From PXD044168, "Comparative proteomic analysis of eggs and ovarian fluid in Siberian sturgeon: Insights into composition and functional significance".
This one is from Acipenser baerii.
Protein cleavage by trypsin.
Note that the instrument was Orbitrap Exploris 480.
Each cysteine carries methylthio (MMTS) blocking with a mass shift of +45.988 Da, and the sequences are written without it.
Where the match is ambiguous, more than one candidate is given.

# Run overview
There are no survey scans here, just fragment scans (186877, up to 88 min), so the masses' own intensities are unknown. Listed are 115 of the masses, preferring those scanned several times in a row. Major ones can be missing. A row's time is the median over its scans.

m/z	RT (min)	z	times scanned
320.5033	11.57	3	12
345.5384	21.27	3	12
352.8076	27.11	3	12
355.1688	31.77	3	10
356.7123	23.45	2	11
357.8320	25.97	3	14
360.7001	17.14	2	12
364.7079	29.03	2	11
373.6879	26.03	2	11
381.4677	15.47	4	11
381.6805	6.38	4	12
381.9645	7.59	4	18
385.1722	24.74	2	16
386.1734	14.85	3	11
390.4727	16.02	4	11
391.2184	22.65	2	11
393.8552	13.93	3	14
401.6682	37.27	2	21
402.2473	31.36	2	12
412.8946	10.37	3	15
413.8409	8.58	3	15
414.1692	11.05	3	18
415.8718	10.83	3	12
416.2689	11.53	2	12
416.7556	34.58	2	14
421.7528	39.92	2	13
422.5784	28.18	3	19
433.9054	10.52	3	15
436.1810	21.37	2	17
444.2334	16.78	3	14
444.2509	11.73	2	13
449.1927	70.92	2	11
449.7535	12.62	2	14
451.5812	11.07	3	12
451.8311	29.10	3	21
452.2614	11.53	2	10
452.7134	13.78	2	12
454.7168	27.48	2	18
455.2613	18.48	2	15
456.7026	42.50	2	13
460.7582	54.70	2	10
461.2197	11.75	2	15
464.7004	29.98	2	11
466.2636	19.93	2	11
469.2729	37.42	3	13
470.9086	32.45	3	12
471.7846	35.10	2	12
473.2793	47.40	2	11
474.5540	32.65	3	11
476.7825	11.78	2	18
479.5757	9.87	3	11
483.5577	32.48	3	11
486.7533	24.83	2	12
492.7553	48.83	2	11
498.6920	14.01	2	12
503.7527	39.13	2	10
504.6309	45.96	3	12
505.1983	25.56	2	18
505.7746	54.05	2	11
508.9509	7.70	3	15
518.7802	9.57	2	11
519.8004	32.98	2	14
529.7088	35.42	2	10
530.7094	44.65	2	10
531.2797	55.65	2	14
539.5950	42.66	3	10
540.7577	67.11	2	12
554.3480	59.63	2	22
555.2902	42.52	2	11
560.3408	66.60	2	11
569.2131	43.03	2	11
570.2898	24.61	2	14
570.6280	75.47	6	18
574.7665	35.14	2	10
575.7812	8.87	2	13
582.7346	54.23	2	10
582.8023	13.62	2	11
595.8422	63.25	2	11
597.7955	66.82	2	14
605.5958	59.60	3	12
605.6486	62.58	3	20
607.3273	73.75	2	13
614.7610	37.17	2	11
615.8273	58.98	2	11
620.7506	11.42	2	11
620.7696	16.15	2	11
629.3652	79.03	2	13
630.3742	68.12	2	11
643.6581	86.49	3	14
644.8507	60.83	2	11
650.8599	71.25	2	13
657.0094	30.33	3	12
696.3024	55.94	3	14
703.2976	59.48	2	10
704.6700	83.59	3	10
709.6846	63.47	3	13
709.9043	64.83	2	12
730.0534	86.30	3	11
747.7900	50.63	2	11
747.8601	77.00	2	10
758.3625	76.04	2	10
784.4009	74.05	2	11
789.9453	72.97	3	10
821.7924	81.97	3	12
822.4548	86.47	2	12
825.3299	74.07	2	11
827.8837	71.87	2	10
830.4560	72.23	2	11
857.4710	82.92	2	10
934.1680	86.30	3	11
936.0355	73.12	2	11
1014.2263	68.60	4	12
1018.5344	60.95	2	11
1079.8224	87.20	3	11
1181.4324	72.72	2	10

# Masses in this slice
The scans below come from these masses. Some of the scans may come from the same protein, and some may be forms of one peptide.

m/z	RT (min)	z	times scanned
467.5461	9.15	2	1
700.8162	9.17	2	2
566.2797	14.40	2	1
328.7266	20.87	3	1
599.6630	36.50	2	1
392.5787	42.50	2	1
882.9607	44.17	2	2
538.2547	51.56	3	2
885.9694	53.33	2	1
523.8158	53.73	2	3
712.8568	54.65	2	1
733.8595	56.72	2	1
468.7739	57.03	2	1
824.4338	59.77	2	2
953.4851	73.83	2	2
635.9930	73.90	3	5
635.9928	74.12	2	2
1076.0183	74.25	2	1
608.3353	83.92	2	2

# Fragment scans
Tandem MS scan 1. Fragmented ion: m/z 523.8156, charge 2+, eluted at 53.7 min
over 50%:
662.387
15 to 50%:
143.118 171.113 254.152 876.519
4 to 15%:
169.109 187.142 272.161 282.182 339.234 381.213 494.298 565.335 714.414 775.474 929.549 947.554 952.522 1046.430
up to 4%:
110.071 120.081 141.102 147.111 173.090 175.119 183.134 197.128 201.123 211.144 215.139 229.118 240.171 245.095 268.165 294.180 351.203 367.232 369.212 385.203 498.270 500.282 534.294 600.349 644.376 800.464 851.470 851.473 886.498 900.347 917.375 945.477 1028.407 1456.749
Peak annotations: 120.081 -> imm. F, 143.118 -> a2, 147.111 -> y1, 171.113 -> b2, 187.142 -> TL-CO internal, 197.128 -> TL-H2O internal, 201.123 -> IS internal, 211.144 -> LP internal, 215.139 -> TL internal, 254.152 -> b3-H2O, 272.161 -> b3, 282.182 -> LPA internal, 294.180 -> y2, 367.232 -> b4-H2O, 369.212 -> PAIS internal, 381.213 -> y3, 494.298 -> y4, 565.335 -> y5, 644.376 -> y6-H2O, 662.387 -> y6, 775.474 -> y7, 876.519 -> y8, 929.549 -> y9-H2O, 947.554 -> y9
Top hit: VATLPAISFK
Estimated confidence: 99%
Alternative assignments: n/a
Probable second peptide in the scan: LDEFITHTLPLDR/3 at m/z 523.95, with 175.119 -> y1, 229.118 -> b2, 500.282 -> y4, 714.414 -> y6, 851.473 -> y7, 952.522 -> y8, 1456.749 -> y12

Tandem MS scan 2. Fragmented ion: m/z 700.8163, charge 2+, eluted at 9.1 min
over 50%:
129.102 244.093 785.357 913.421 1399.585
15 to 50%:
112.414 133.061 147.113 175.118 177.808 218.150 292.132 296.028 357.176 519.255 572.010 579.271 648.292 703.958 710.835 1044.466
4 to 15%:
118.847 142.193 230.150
Peak annotations: 175.118 -> y1, 244.093 -> b2, 357.176 -> b3, 519.255 -> y4, 579.271 -> y9^2, 648.292 -> y5, 785.357 -> y6, 913.421 -> y7, 1044.466 -> y8
Top hit: DQLMQHEESQR
Estimated confidence: 99%
Alternative assignments: n/a

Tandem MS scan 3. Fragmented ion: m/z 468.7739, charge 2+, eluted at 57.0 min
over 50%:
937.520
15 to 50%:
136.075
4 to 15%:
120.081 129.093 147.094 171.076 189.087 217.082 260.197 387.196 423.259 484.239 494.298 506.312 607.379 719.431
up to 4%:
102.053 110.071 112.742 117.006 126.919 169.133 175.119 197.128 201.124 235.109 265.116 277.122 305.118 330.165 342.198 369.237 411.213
Peak annotations: 136.075 -> imm. Y, 189.087 -> a2, 217.082 -> b2, 260.197 -> y2, 330.165 -> b3, 423.259 -> y3, 494.298 -> y4, 607.379 -> y5
Top hit: TDLIAYLK
Estimated confidence: 99%
Alternative assignments: n/a

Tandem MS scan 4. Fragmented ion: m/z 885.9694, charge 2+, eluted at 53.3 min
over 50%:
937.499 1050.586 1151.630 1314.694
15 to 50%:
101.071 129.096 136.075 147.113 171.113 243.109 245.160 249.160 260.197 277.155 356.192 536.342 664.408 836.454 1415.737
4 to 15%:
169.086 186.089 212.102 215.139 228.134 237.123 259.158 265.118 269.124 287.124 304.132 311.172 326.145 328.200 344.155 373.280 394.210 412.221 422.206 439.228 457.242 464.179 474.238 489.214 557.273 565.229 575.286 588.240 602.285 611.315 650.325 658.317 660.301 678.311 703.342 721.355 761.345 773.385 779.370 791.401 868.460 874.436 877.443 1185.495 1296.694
Peak annotations: 101.071 -> imm. Q, 136.075 -> imm. Y, 147.113 -> y1, 171.113 -> b2, 186.089 -> GQ internal, 215.139 -> TL internal, 228.134 -> b3, 237.123 -> TY-CO internal, 243.109 -> GGQ internal, 249.160 -> YI-CO internal, 260.197 -> y2, 265.118 -> TY internal, 277.155 -> YI internal, 328.200 -> a4, 344.155 -> GGQT internal, 356.192 -> b4, 373.280 -> y3, 439.228 -> b5-H2O, 457.242 -> b5, 464.179 -> GDQY internal, 536.342 -> y4, 602.285 -> b6-H2O, 664.408 -> y5, 703.342 -> b7-H2O, 721.355 -> b7, 836.454 -> y7, 877.443 -> precursor-NH3^2, 937.499 -> y8, 1050.586 -> y9, 1151.630 -> y10, 1296.694 -> y11-H2O, 1314.694 -> y11, 1415.737 -> y12
Top hit: LGGQTYTLTGDQYILK
Estimated confidence: 99%
Alternative assignments: n/a

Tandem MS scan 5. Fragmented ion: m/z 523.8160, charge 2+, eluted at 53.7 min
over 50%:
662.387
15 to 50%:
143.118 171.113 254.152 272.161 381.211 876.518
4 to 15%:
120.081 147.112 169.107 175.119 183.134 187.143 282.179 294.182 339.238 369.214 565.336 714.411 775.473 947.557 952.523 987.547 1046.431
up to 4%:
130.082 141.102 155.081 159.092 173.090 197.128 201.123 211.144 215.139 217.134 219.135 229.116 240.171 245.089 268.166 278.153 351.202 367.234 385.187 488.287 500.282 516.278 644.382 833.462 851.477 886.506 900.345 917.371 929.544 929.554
The same precursor as scan 1 and at about the same time. The peaks in common include scan 1's y1, y2, y3, y5, y6, y7, y8 and y9.
Peak annotations: 120.081 -> imm. F, 143.118 -> a2, 147.112 -> y1, 171.113 -> b2, 187.143 -> TL-CO internal, 197.128 -> TL-H2O internal, 201.123 -> IS internal, 211.144 -> LP internal, 215.139 -> TL internal, 254.152 -> b3-H2O, 272.161 -> b3, 282.179 -> LPA internal, 294.182 -> y2, 367.234 -> b4-H2O, 369.214 -> PAIS internal, 381.211 -> y3, 516.278 -> PAISF internal, 565.336 -> y5, 644.382 -> y6-H2O, 662.387 -> y6, 775.473 -> y7, 876.518 -> y8, 929.544 -> y9-H2O, 947.557 -> y9
Top hit: VATLPAISFK
Estimated confidence: 99%
Alternative assignments: n/a
Probable second peptide in the scan: LDEFITHTLPLDR/3 at m/z 523.95, with 175.119 -> y1, 229.116 -> b2, 500.282 -> y4, 714.411 -> y6, 851.477 -> y7, 952.523 -> y8

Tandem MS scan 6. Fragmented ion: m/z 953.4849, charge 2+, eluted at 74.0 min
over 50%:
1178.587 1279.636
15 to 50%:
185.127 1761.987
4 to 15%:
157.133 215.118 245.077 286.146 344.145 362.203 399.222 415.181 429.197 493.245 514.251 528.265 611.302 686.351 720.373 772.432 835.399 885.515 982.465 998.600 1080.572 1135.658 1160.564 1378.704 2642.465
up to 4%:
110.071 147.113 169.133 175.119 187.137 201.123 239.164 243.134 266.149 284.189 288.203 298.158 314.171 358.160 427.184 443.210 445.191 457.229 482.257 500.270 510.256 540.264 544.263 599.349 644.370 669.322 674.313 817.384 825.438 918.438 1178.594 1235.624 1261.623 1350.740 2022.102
Peak annotations: 147.113 -> y1, 157.133 -> a2, 185.127 -> b2, 201.123 -> VT internal, 245.077 -> DE internal, 344.145 -> VDE internal, 362.203 -> y3, 399.222 -> b4, 415.181 -> AVDE internal, 443.210 -> VDEV internal, 445.191 -> DEVT internal, 493.245 -> y4, 500.270 -> a5, 510.256 -> b5-H2O, 528.265 -> b5, 686.351 -> PVFDNI internal, 720.373 -> y6, 817.384 -> y7-H2O, 825.438 -> b8, 835.399 -> y7, 982.465 -> y8, 1178.587 -> y10, 1261.623 -> y11-H2O, 1279.636 -> y11, 1378.704 -> y12
Top hit: IAVDEVTPVFDNIMSQK
Estimated confidence: 99%
Alternative assignments: n/a

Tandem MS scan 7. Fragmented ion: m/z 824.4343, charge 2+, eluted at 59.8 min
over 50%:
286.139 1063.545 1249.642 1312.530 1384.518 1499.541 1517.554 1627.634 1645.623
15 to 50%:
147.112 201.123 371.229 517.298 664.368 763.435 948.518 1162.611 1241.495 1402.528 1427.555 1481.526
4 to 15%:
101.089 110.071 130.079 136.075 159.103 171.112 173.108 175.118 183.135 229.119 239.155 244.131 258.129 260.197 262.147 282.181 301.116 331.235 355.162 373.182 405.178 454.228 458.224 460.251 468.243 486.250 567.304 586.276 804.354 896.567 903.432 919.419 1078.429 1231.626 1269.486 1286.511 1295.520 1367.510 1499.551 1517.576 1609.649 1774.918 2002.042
Peak annotations: 147.112 -> y1, 171.112 -> b2, 260.197 -> y2, 286.139 -> b3, 301.116 -> DGQ internal, 331.235 -> y3, 405.178 -> FGEA internal, 468.243 -> b5-H2O, 486.250 -> b5, 517.298 -> y5, 664.368 -> y6, 763.435 -> y7, 948.518 -> y9, 1063.545 -> y10, 1162.611 -> y11, 1231.626 -> y12-H2O, 1249.642 -> y12
Top hit: IGDISVDGQVFGEAIK
Estimated confidence: 99%
Alternative assignments: n/a

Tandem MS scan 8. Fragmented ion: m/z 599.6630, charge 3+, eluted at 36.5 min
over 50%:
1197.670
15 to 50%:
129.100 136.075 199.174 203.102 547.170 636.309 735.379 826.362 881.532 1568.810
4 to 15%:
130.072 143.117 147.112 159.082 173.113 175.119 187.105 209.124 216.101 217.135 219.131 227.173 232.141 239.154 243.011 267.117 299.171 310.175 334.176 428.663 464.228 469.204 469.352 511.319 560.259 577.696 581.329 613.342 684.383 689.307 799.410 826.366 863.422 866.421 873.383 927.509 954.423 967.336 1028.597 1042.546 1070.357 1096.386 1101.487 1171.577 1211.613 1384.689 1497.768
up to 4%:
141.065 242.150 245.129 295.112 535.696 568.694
Peak annotations: 175.119 -> y1, 227.173 -> b2, 334.176 -> y6-NH3^2, 613.342 -> y5, 684.383 -> y6, 799.410 -> y7, 927.509 -> y8, 1042.546 -> y9, 1171.577 -> y10, 1384.689 -> y12, 1497.768 -> y13, 1568.810 -> y14
Top hit: IIAINVEDKDAPNINR isolated at M+2
Estimated confidence: 99%
Alternative assignments: n/a

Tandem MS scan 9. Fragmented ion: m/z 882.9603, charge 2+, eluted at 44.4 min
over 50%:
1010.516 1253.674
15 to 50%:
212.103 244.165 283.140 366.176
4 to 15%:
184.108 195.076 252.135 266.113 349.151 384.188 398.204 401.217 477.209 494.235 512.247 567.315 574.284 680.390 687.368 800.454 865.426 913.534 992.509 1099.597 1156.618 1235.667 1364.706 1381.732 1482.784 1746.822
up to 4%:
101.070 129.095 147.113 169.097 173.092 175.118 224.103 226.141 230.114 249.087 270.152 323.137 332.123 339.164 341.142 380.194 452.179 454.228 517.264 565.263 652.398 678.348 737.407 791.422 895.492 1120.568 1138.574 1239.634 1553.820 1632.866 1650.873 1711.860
Peak annotations: 101.070 -> imm. Q, 147.113 -> y1, 169.097 -> PA internal, 173.092 -> AT internal, 184.108 -> a2, 195.076 -> b2-NH3, 212.103 -> b2, 230.114 -> TQ internal, 244.165 -> y2, 266.113 -> b3-NH3, 283.140 -> b3, 366.176 -> b4-H2O, 384.188 -> b4, 398.204 -> PATQ internal, 454.228 -> PGGEL internal, 494.235 -> b5-H2O, 512.247 -> b5, 517.264 -> y5, 567.315 -> PGGELL internal, 574.284 -> y6, 687.368 -> y7, 800.454 -> y8, 913.534 -> y9, 1099.597 -> y11, 1156.618 -> y12, 1235.667 -> y13-H2O, 1253.674 -> y13, 1364.706 -> y14-NH3, 1381.732 -> y14, 1482.784 -> y15, 1553.820 -> y16, 1632.866 -> y17-H2O, 1650.873 -> y17
Top hit: NPATQPGGELLLGGTDPK
Estimated confidence: 99%
Alternative assignments: n/a

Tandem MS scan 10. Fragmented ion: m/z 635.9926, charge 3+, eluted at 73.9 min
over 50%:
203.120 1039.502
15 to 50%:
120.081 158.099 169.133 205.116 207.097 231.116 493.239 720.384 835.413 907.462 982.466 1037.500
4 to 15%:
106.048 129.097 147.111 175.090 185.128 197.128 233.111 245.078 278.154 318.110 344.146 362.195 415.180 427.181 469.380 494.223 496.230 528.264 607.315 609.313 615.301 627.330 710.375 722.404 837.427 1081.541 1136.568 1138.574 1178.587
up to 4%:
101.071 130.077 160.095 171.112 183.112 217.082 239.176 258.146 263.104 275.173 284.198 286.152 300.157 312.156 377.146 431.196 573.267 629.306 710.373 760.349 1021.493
Same neutral mass as scan 6, in a different charge state and at about the same time. The peaks in common include that scan's b2, b5, y1, y4, y6, y7, y8 and y10.
Peak annotations: 101.071 -> imm. Q, 120.081 -> imm. F, 147.111 -> y1, 185.128 -> b2, 258.146 -> y2-NH3, 275.173 -> y2, 284.198 -> b3, 344.146 -> VDE internal, 377.146 -> FDN internal, 415.180 -> AVDE internal, 493.239 -> y4, 528.264 -> b5, 573.267 -> PVFDN internal, 609.313 -> b6-H2O, 627.330 -> b6, 710.373 -> b7-H2O, 720.384 -> y6, 835.413 -> y7, 982.466 -> y8, 1081.541 -> y9, 1178.587 -> y10
Top hit: IAVDEVTPVFDNIMSQK
Estimated confidence: 99%
Alternative assignments: n/a

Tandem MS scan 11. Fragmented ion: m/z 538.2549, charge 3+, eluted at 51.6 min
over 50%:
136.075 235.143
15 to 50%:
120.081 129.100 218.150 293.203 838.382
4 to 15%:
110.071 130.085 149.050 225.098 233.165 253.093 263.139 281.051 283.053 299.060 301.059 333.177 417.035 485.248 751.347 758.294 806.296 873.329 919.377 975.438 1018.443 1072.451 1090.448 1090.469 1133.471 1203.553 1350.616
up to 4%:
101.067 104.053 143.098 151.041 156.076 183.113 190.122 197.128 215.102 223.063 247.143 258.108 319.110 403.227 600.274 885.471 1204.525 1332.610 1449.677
Peak annotations: 101.067 -> y2-NH3^2, 110.071 -> imm. H, 120.081 -> imm. F, 129.100 -> y1-H2O, 130.085 -> y1-NH3, 136.075 -> imm. Y, 215.102 -> VD internal, 218.150 -> y2, 225.098 -> HS internal, 235.143 -> a2, 247.143 -> VF internal, 253.093 -> DH internal, 263.139 -> b2, 333.177 -> y3, 751.347 -> y7, 838.382 -> y8, 975.438 -> y9, 1072.451 -> y10-H2O, 1090.469 -> y10, 1203.553 -> y11, 1332.610 -> y12-H2O, 1350.616 -> y12, 1449.677 -> y13
Top hit: YVFIDHSGCLVDAK
Estimated confidence: 75%
Alternative assignments: n/a

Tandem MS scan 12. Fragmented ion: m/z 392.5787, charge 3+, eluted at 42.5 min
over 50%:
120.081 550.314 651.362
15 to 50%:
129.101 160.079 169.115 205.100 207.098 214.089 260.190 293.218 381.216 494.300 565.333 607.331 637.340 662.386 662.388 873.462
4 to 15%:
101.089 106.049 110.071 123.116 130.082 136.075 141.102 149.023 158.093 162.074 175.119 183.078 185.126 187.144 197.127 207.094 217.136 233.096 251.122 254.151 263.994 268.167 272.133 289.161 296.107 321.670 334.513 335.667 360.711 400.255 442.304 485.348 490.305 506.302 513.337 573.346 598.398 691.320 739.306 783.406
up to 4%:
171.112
Peak annotations: 120.081 -> imm. F, 129.101 -> y1-H2O, 141.102 -> b3-H2O^2, 381.216 -> y3, 400.255 -> b4, 485.348 -> a5, 494.300 -> y4, 506.302 -> b10-NH3^2, 513.337 -> b5, 565.333 -> y5, 662.388 -> y6
Top hit: KVATLPAISFK isolated at M+1
Estimated confidence: 99%
Alternative assignments: n/a

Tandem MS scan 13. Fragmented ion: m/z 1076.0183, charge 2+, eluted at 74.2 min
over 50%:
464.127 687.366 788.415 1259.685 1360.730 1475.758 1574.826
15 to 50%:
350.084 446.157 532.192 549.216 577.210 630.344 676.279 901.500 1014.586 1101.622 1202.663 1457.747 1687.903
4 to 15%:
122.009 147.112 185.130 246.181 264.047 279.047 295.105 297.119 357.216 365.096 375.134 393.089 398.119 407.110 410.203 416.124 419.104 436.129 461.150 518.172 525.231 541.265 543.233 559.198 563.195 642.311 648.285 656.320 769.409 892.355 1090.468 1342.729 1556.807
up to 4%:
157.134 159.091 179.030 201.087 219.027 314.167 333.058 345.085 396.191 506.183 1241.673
Peak annotations: 147.112 -> y1, 157.134 -> AI-CO internal, 185.130 -> AI internal, 201.087 -> EA internal, 246.181 -> y2, 264.047 -> b3, 279.047 -> CE internal, 350.084 -> CEA internal, 357.216 -> y3-H2O, 365.096 -> a4, 393.089 -> b4, 436.129 -> a5, 464.127 -> b5, 549.216 -> a6, 559.198 -> b6-H2O, 577.210 -> b6, 630.344 -> y6, 648.285 -> a7, 676.279 -> b7, 687.366 -> y7, 788.415 -> y8, 892.355 -> b9, 901.500 -> y9, 1014.586 -> y10, 1101.622 -> y11, 1202.663 -> y12, 1241.673 -> y13-H2O, 1259.685 -> y13, 1342.729 -> y14-H2O, 1360.730 -> y14, 1457.747 -> y15-H2O, 1475.758 -> y15, 1556.807 -> y16-H2O, 1574.826 -> y16, 1687.903 -> y17
Top hit: GGCEAIVDTGTSLITGPSAEVK
Estimated confidence: 99%
Alternative assignments: n/a

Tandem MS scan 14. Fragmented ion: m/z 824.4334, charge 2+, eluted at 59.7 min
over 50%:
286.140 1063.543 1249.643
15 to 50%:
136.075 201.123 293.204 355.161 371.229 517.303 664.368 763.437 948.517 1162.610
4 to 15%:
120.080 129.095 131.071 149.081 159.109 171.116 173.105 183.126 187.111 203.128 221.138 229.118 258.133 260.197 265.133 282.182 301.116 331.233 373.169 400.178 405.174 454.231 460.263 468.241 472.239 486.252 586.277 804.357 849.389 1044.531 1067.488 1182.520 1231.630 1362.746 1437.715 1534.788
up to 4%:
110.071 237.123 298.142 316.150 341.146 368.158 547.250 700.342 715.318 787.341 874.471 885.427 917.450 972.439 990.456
The same precursor as scan 7 and at about the same time. Shared peaks include scan 7's y3, y5, y6, y7, y9, y10, y11 and y12.
Peak annotations: 120.080 -> imm. F, 171.116 -> b2, 201.123 -> IS internal, 229.118 -> DI internal, 260.197 -> y2, 286.140 -> b3, 298.142 -> DIS-H2O internal, 301.116 -> DGQ internal, 316.150 -> DIS internal, 331.233 -> y3, 405.174 -> FGEA internal, 468.241 -> b5-H2O, 486.252 -> b5, 517.303 -> y5, 664.368 -> y6, 700.342 -> b7, 763.437 -> y7, 874.471 -> y8-NH3, 885.427 -> b9, 948.517 -> y9, 1063.543 -> y10, 1162.610 -> y11, 1231.630 -> y12-H2O, 1249.643 -> y12, 1362.746 -> y13, 1534.788 -> y15
Top hit: IGDISVDGQVFGEAIK
Estimated confidence: 99%
Alternative assignments: n/a

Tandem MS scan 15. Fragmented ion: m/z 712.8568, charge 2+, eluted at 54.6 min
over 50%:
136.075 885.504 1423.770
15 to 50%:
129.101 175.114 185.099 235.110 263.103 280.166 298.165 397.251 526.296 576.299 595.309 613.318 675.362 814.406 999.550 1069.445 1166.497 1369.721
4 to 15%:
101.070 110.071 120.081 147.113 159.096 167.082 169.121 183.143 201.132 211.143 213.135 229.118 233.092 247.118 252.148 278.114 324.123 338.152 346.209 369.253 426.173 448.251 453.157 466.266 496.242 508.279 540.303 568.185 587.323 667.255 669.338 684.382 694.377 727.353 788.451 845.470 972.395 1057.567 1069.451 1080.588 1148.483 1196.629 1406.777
Peak annotations: 101.070 -> imm. Q, 120.081 -> imm. F, 129.101 -> y1-H2O, 136.075 -> imm. Y, 147.113 -> y1, 235.110 -> a2, 263.103 -> b2, 346.209 -> y3, 540.303 -> PLVTE internal, 576.299 -> y5, 675.362 -> y6, 788.451 -> y7, 885.504 -> y8, 999.550 -> y9
Top hit: DFYNPLVTEAQK
Estimated confidence: 99%
Alternative assignments: n/a

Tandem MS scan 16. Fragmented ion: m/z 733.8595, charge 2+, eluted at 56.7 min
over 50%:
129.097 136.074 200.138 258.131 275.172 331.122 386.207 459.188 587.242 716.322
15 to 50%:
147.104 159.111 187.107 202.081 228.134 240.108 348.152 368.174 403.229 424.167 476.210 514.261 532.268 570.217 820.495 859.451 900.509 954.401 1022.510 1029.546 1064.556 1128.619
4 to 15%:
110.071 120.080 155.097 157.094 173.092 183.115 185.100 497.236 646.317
Peak annotations: -
Top hit: not identified

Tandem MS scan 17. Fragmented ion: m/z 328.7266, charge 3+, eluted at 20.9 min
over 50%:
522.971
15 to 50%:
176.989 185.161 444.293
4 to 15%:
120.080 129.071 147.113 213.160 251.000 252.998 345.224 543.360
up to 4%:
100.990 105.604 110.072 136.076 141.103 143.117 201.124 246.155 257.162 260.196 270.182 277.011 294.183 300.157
Peak annotations: -
Top hit: unidentified

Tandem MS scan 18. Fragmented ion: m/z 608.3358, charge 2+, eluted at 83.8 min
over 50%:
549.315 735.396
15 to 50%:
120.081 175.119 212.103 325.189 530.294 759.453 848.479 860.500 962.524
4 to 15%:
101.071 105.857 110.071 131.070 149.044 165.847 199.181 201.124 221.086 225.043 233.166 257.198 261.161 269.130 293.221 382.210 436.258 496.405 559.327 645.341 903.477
Peak annotations: 120.081 -> imm. F, 175.119 -> y1, 212.103 -> PN internal, 233.166 -> LF-CO internal, 261.161 -> LF internal, 325.189 -> PNL internal, 382.210 -> GPNL internal, 530.294 -> y9^2, 549.315 -> y5, 735.396 -> y6, 848.479 -> y7, 962.524 -> y8
Top hit: VGPNLWGLFGR
Estimated confidence: 98%
Alternative assignments: n/a

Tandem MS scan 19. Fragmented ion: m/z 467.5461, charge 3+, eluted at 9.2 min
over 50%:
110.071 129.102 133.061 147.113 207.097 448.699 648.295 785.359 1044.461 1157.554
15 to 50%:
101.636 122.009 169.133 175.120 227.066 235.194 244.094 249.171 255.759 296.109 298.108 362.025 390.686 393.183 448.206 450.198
The same neutral mass as scan 2, at another charge and at about the same time. Recurring here: that scan's b2, y1, y5, y6 and y8.
Peak annotations: 110.071 -> imm. H, 175.120 -> y1, 227.066 -> b2-NH3, 244.094 -> b2, 393.183 -> y6^2, 448.206 -> y7-H2O^2, 448.699 -> y7-NH3^2, 648.295 -> y5, 785.359 -> y6, 1044.461 -> y8, 1157.554 -> y9
Top hit: DQLMQHEESQR
Estimated confidence: 99%
Alternative assignments: n/a

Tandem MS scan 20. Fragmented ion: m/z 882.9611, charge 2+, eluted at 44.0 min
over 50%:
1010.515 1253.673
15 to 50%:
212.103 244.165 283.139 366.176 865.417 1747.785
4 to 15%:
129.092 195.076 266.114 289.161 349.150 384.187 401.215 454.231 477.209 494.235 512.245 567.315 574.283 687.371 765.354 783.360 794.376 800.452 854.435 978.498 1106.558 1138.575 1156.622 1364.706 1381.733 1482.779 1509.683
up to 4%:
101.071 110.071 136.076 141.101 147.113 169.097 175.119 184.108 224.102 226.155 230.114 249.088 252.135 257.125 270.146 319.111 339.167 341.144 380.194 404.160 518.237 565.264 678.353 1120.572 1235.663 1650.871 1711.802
The same precursor as scan 9 and at about the same time. The peaks in common include scan 9's y6, y7, y8, y12, y13, y14, y15 and y17.
Peak annotations: 101.071 -> imm. Q, 141.101 -> PA-CO internal, 147.113 -> y1, 169.097 -> PA internal, 184.108 -> a2, 195.076 -> b2-NH3, 212.103 -> b2, 226.155 -> y2-H2O, 230.114 -> TQ internal, 244.165 -> y2, 252.135 -> PAT-H2O internal, 266.114 -> b3-NH3, 270.146 -> PAT internal, 283.139 -> b3, 341.144 -> PGGE internal, 366.176 -> b4-H2O, 384.187 -> b4, 454.231 -> PGGEL internal, 494.235 -> b5-H2O, 512.245 -> b5, 567.315 -> PGGELL internal, 574.283 -> y6, 687.371 -> y7, 800.452 -> y8, 1156.622 -> y12, 1235.663 -> y13-H2O, 1253.673 -> y13, 1364.706 -> y14-NH3, 1381.733 -> y14, 1482.779 -> y15, 1650.871 -> y17
Top hit: NPATQPGGELLLGGTDPK
Estimated confidence: 99%
Alternative assignments: n/a

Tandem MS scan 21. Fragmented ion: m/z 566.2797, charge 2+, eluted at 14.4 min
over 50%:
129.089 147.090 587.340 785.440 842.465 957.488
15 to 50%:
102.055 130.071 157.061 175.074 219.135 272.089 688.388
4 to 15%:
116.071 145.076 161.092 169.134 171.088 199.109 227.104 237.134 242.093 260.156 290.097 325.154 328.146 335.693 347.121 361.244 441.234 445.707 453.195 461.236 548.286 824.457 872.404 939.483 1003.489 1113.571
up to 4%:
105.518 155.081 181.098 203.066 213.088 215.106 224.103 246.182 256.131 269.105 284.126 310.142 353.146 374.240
Peak annotations: 102.055 -> imm. E, 155.081 -> GP internal, 157.061 -> b2-H2O, 181.098 -> PT-H2O internal, 199.109 -> PT internal, 203.066 -> SD internal, 227.104 -> PE internal, 256.131 -> GPT internal, 272.089 -> b3-H2O, 290.097 -> b3, 335.693 -> y6-H2O^2, 347.121 -> b4, 361.244 -> y3, 441.234 -> PETL internal, 587.340 -> y5, 688.388 -> y6, 785.440 -> y7, 824.457 -> y8-H2O, 842.465 -> y8, 939.483 -> y9-H2O, 957.488 -> y9
Top hit: SSDGPTPETLK
Estimated confidence: 99%
Alternative assignments: n/a

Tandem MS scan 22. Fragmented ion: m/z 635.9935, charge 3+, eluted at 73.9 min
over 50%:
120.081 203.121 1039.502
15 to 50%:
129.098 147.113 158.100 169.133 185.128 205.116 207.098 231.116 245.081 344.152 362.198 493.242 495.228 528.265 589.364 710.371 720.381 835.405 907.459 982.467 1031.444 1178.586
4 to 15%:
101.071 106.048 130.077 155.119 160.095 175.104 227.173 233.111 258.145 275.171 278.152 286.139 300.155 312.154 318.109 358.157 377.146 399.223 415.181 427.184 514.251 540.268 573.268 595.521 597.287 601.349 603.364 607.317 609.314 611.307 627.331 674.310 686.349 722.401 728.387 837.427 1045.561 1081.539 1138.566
Same precursor as scan 10 and at about the same time. Shared peaks include scan 10's y1, y2, y4, y6, y7, y8, y9 and y10.
Peak annotations: 101.071 -> imm. Q, 120.081 -> imm. F, 147.113 -> y1, 185.128 -> b2, 258.145 -> y2-NH3, 275.171 -> y2, 286.139 -> AVD internal, 362.198 -> y3, 377.146 -> FDN internal, 399.223 -> b4, 415.181 -> AVDE internal, 493.242 -> y4, 528.265 -> b5, 573.268 -> PVFDN internal, 609.314 -> b6-H2O, 627.331 -> b6, 686.349 -> PVFDNI internal, 710.371 -> b7-H2O, 720.381 -> y6, 728.387 -> b7, 835.405 -> y7, 982.467 -> y8, 1081.539 -> y9, 1178.586 -> y10
Top hit: IAVDEVTPVFDNIMSQK
Estimated confidence: 99%
Alternative assignments: n/a

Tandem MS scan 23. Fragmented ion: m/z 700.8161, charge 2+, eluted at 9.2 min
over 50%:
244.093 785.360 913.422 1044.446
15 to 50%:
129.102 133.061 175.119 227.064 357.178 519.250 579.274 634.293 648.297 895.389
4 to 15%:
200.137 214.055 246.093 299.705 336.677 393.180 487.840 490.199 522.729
Same precursor as scan 2 and at about the same time. Recurring here: scan 2's b3, y1, y4, y5, y6, y7, y8 and y9^2.
Peak annotations: 175.119 -> y1, 227.064 -> b2-NH3, 244.093 -> b2, 357.178 -> b3, 393.180 -> y6^2, 519.250 -> y4, 522.729 -> y8^2, 579.274 -> y9^2, 634.293 -> y10-H2O^2, 648.297 -> y5, 785.360 -> y6, 895.389 -> y7-H2O, 913.422 -> y7, 1044.446 -> y8
Top hit: DQLMQHEESQR
Estimated confidence: 99%
Alternative assignments: n/a

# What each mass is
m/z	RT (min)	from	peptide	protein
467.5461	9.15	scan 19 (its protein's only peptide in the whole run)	DQLMQHEESQR	adenosine deaminase (A0A662YYS0) (rests on one peptide)
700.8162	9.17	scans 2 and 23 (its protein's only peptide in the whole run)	DQLMQHEESQR	adenosine deaminase (A0A662YYS0) (rests on one peptide)
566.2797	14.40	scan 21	SSDGPTPETLK	Cathepsin D (A0A662YZR2)
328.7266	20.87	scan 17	unlabelled	-
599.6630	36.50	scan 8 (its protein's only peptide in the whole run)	IIAINVEDKDAPNINR isolated at M+2	inorganic diphosphatase (A0A662YNZ6) (rests on one peptide)
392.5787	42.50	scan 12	KVATLPAISFK isolated at M+1	Cathepsin D (A0A662YZR2)
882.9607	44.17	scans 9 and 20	NPATQPGGELLLGGTDPK	Cathepsin D (A0A662YZR2)
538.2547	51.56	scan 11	YVFIDHSGCLVDAK (uncertain)	-
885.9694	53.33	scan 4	LGGQTYTLTGDQYILK	Cathepsin D (A0A662YZR2)
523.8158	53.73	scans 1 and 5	VATLPAISFK	Cathepsin D (A0A662YZR2)
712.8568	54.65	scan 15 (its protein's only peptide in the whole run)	DFYNPLVTEAQK	Claudin (A0A444UAZ5) (rests on one peptide)
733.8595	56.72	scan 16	unlabelled	-
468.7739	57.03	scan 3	TDLIAYLK	Cytochrome c (A0A444U5B1)
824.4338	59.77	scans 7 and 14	IGDISVDGQVFGEAIK	Cathepsin D (A0A662YZR2)
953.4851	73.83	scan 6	IAVDEVTPVFDNIMSQK	Cathepsin D (A0A662YZR2)
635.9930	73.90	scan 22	IAVDEVTPVFDNIMSQK	Cathepsin D (A0A662YZR2)
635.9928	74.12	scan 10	IAVDEVTPVFDNIMSQK	Cathepsin D (A0A662YZR2)
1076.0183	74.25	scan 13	GGCEAIVDTGTSLITGPSAEVK	Cathepsin D (A0A662YZR2)
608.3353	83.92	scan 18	VGPNLWGLFGR	Cytochrome c (A0A444U5B1)

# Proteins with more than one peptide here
- Scans 1, 4, 5, 6, 7, 9, 10, 12, 13, 14, 20, 21 and 22: 8 peptides of Cathepsin D (EOD39_3735, A0A662YZR2, Acipenser ruthenus). These scans cover residues 38-48, 134-149, 171-187, 201-218, 253-274 and 296-322 of its 375 residues.
- Scans 3 and 18: 2 peptides of Cytochrome c (EOD39_1958, A0A444U5B1, Acipenser ruthenus). These scans cover residues 29-39 and 93-100 of its 105 residues.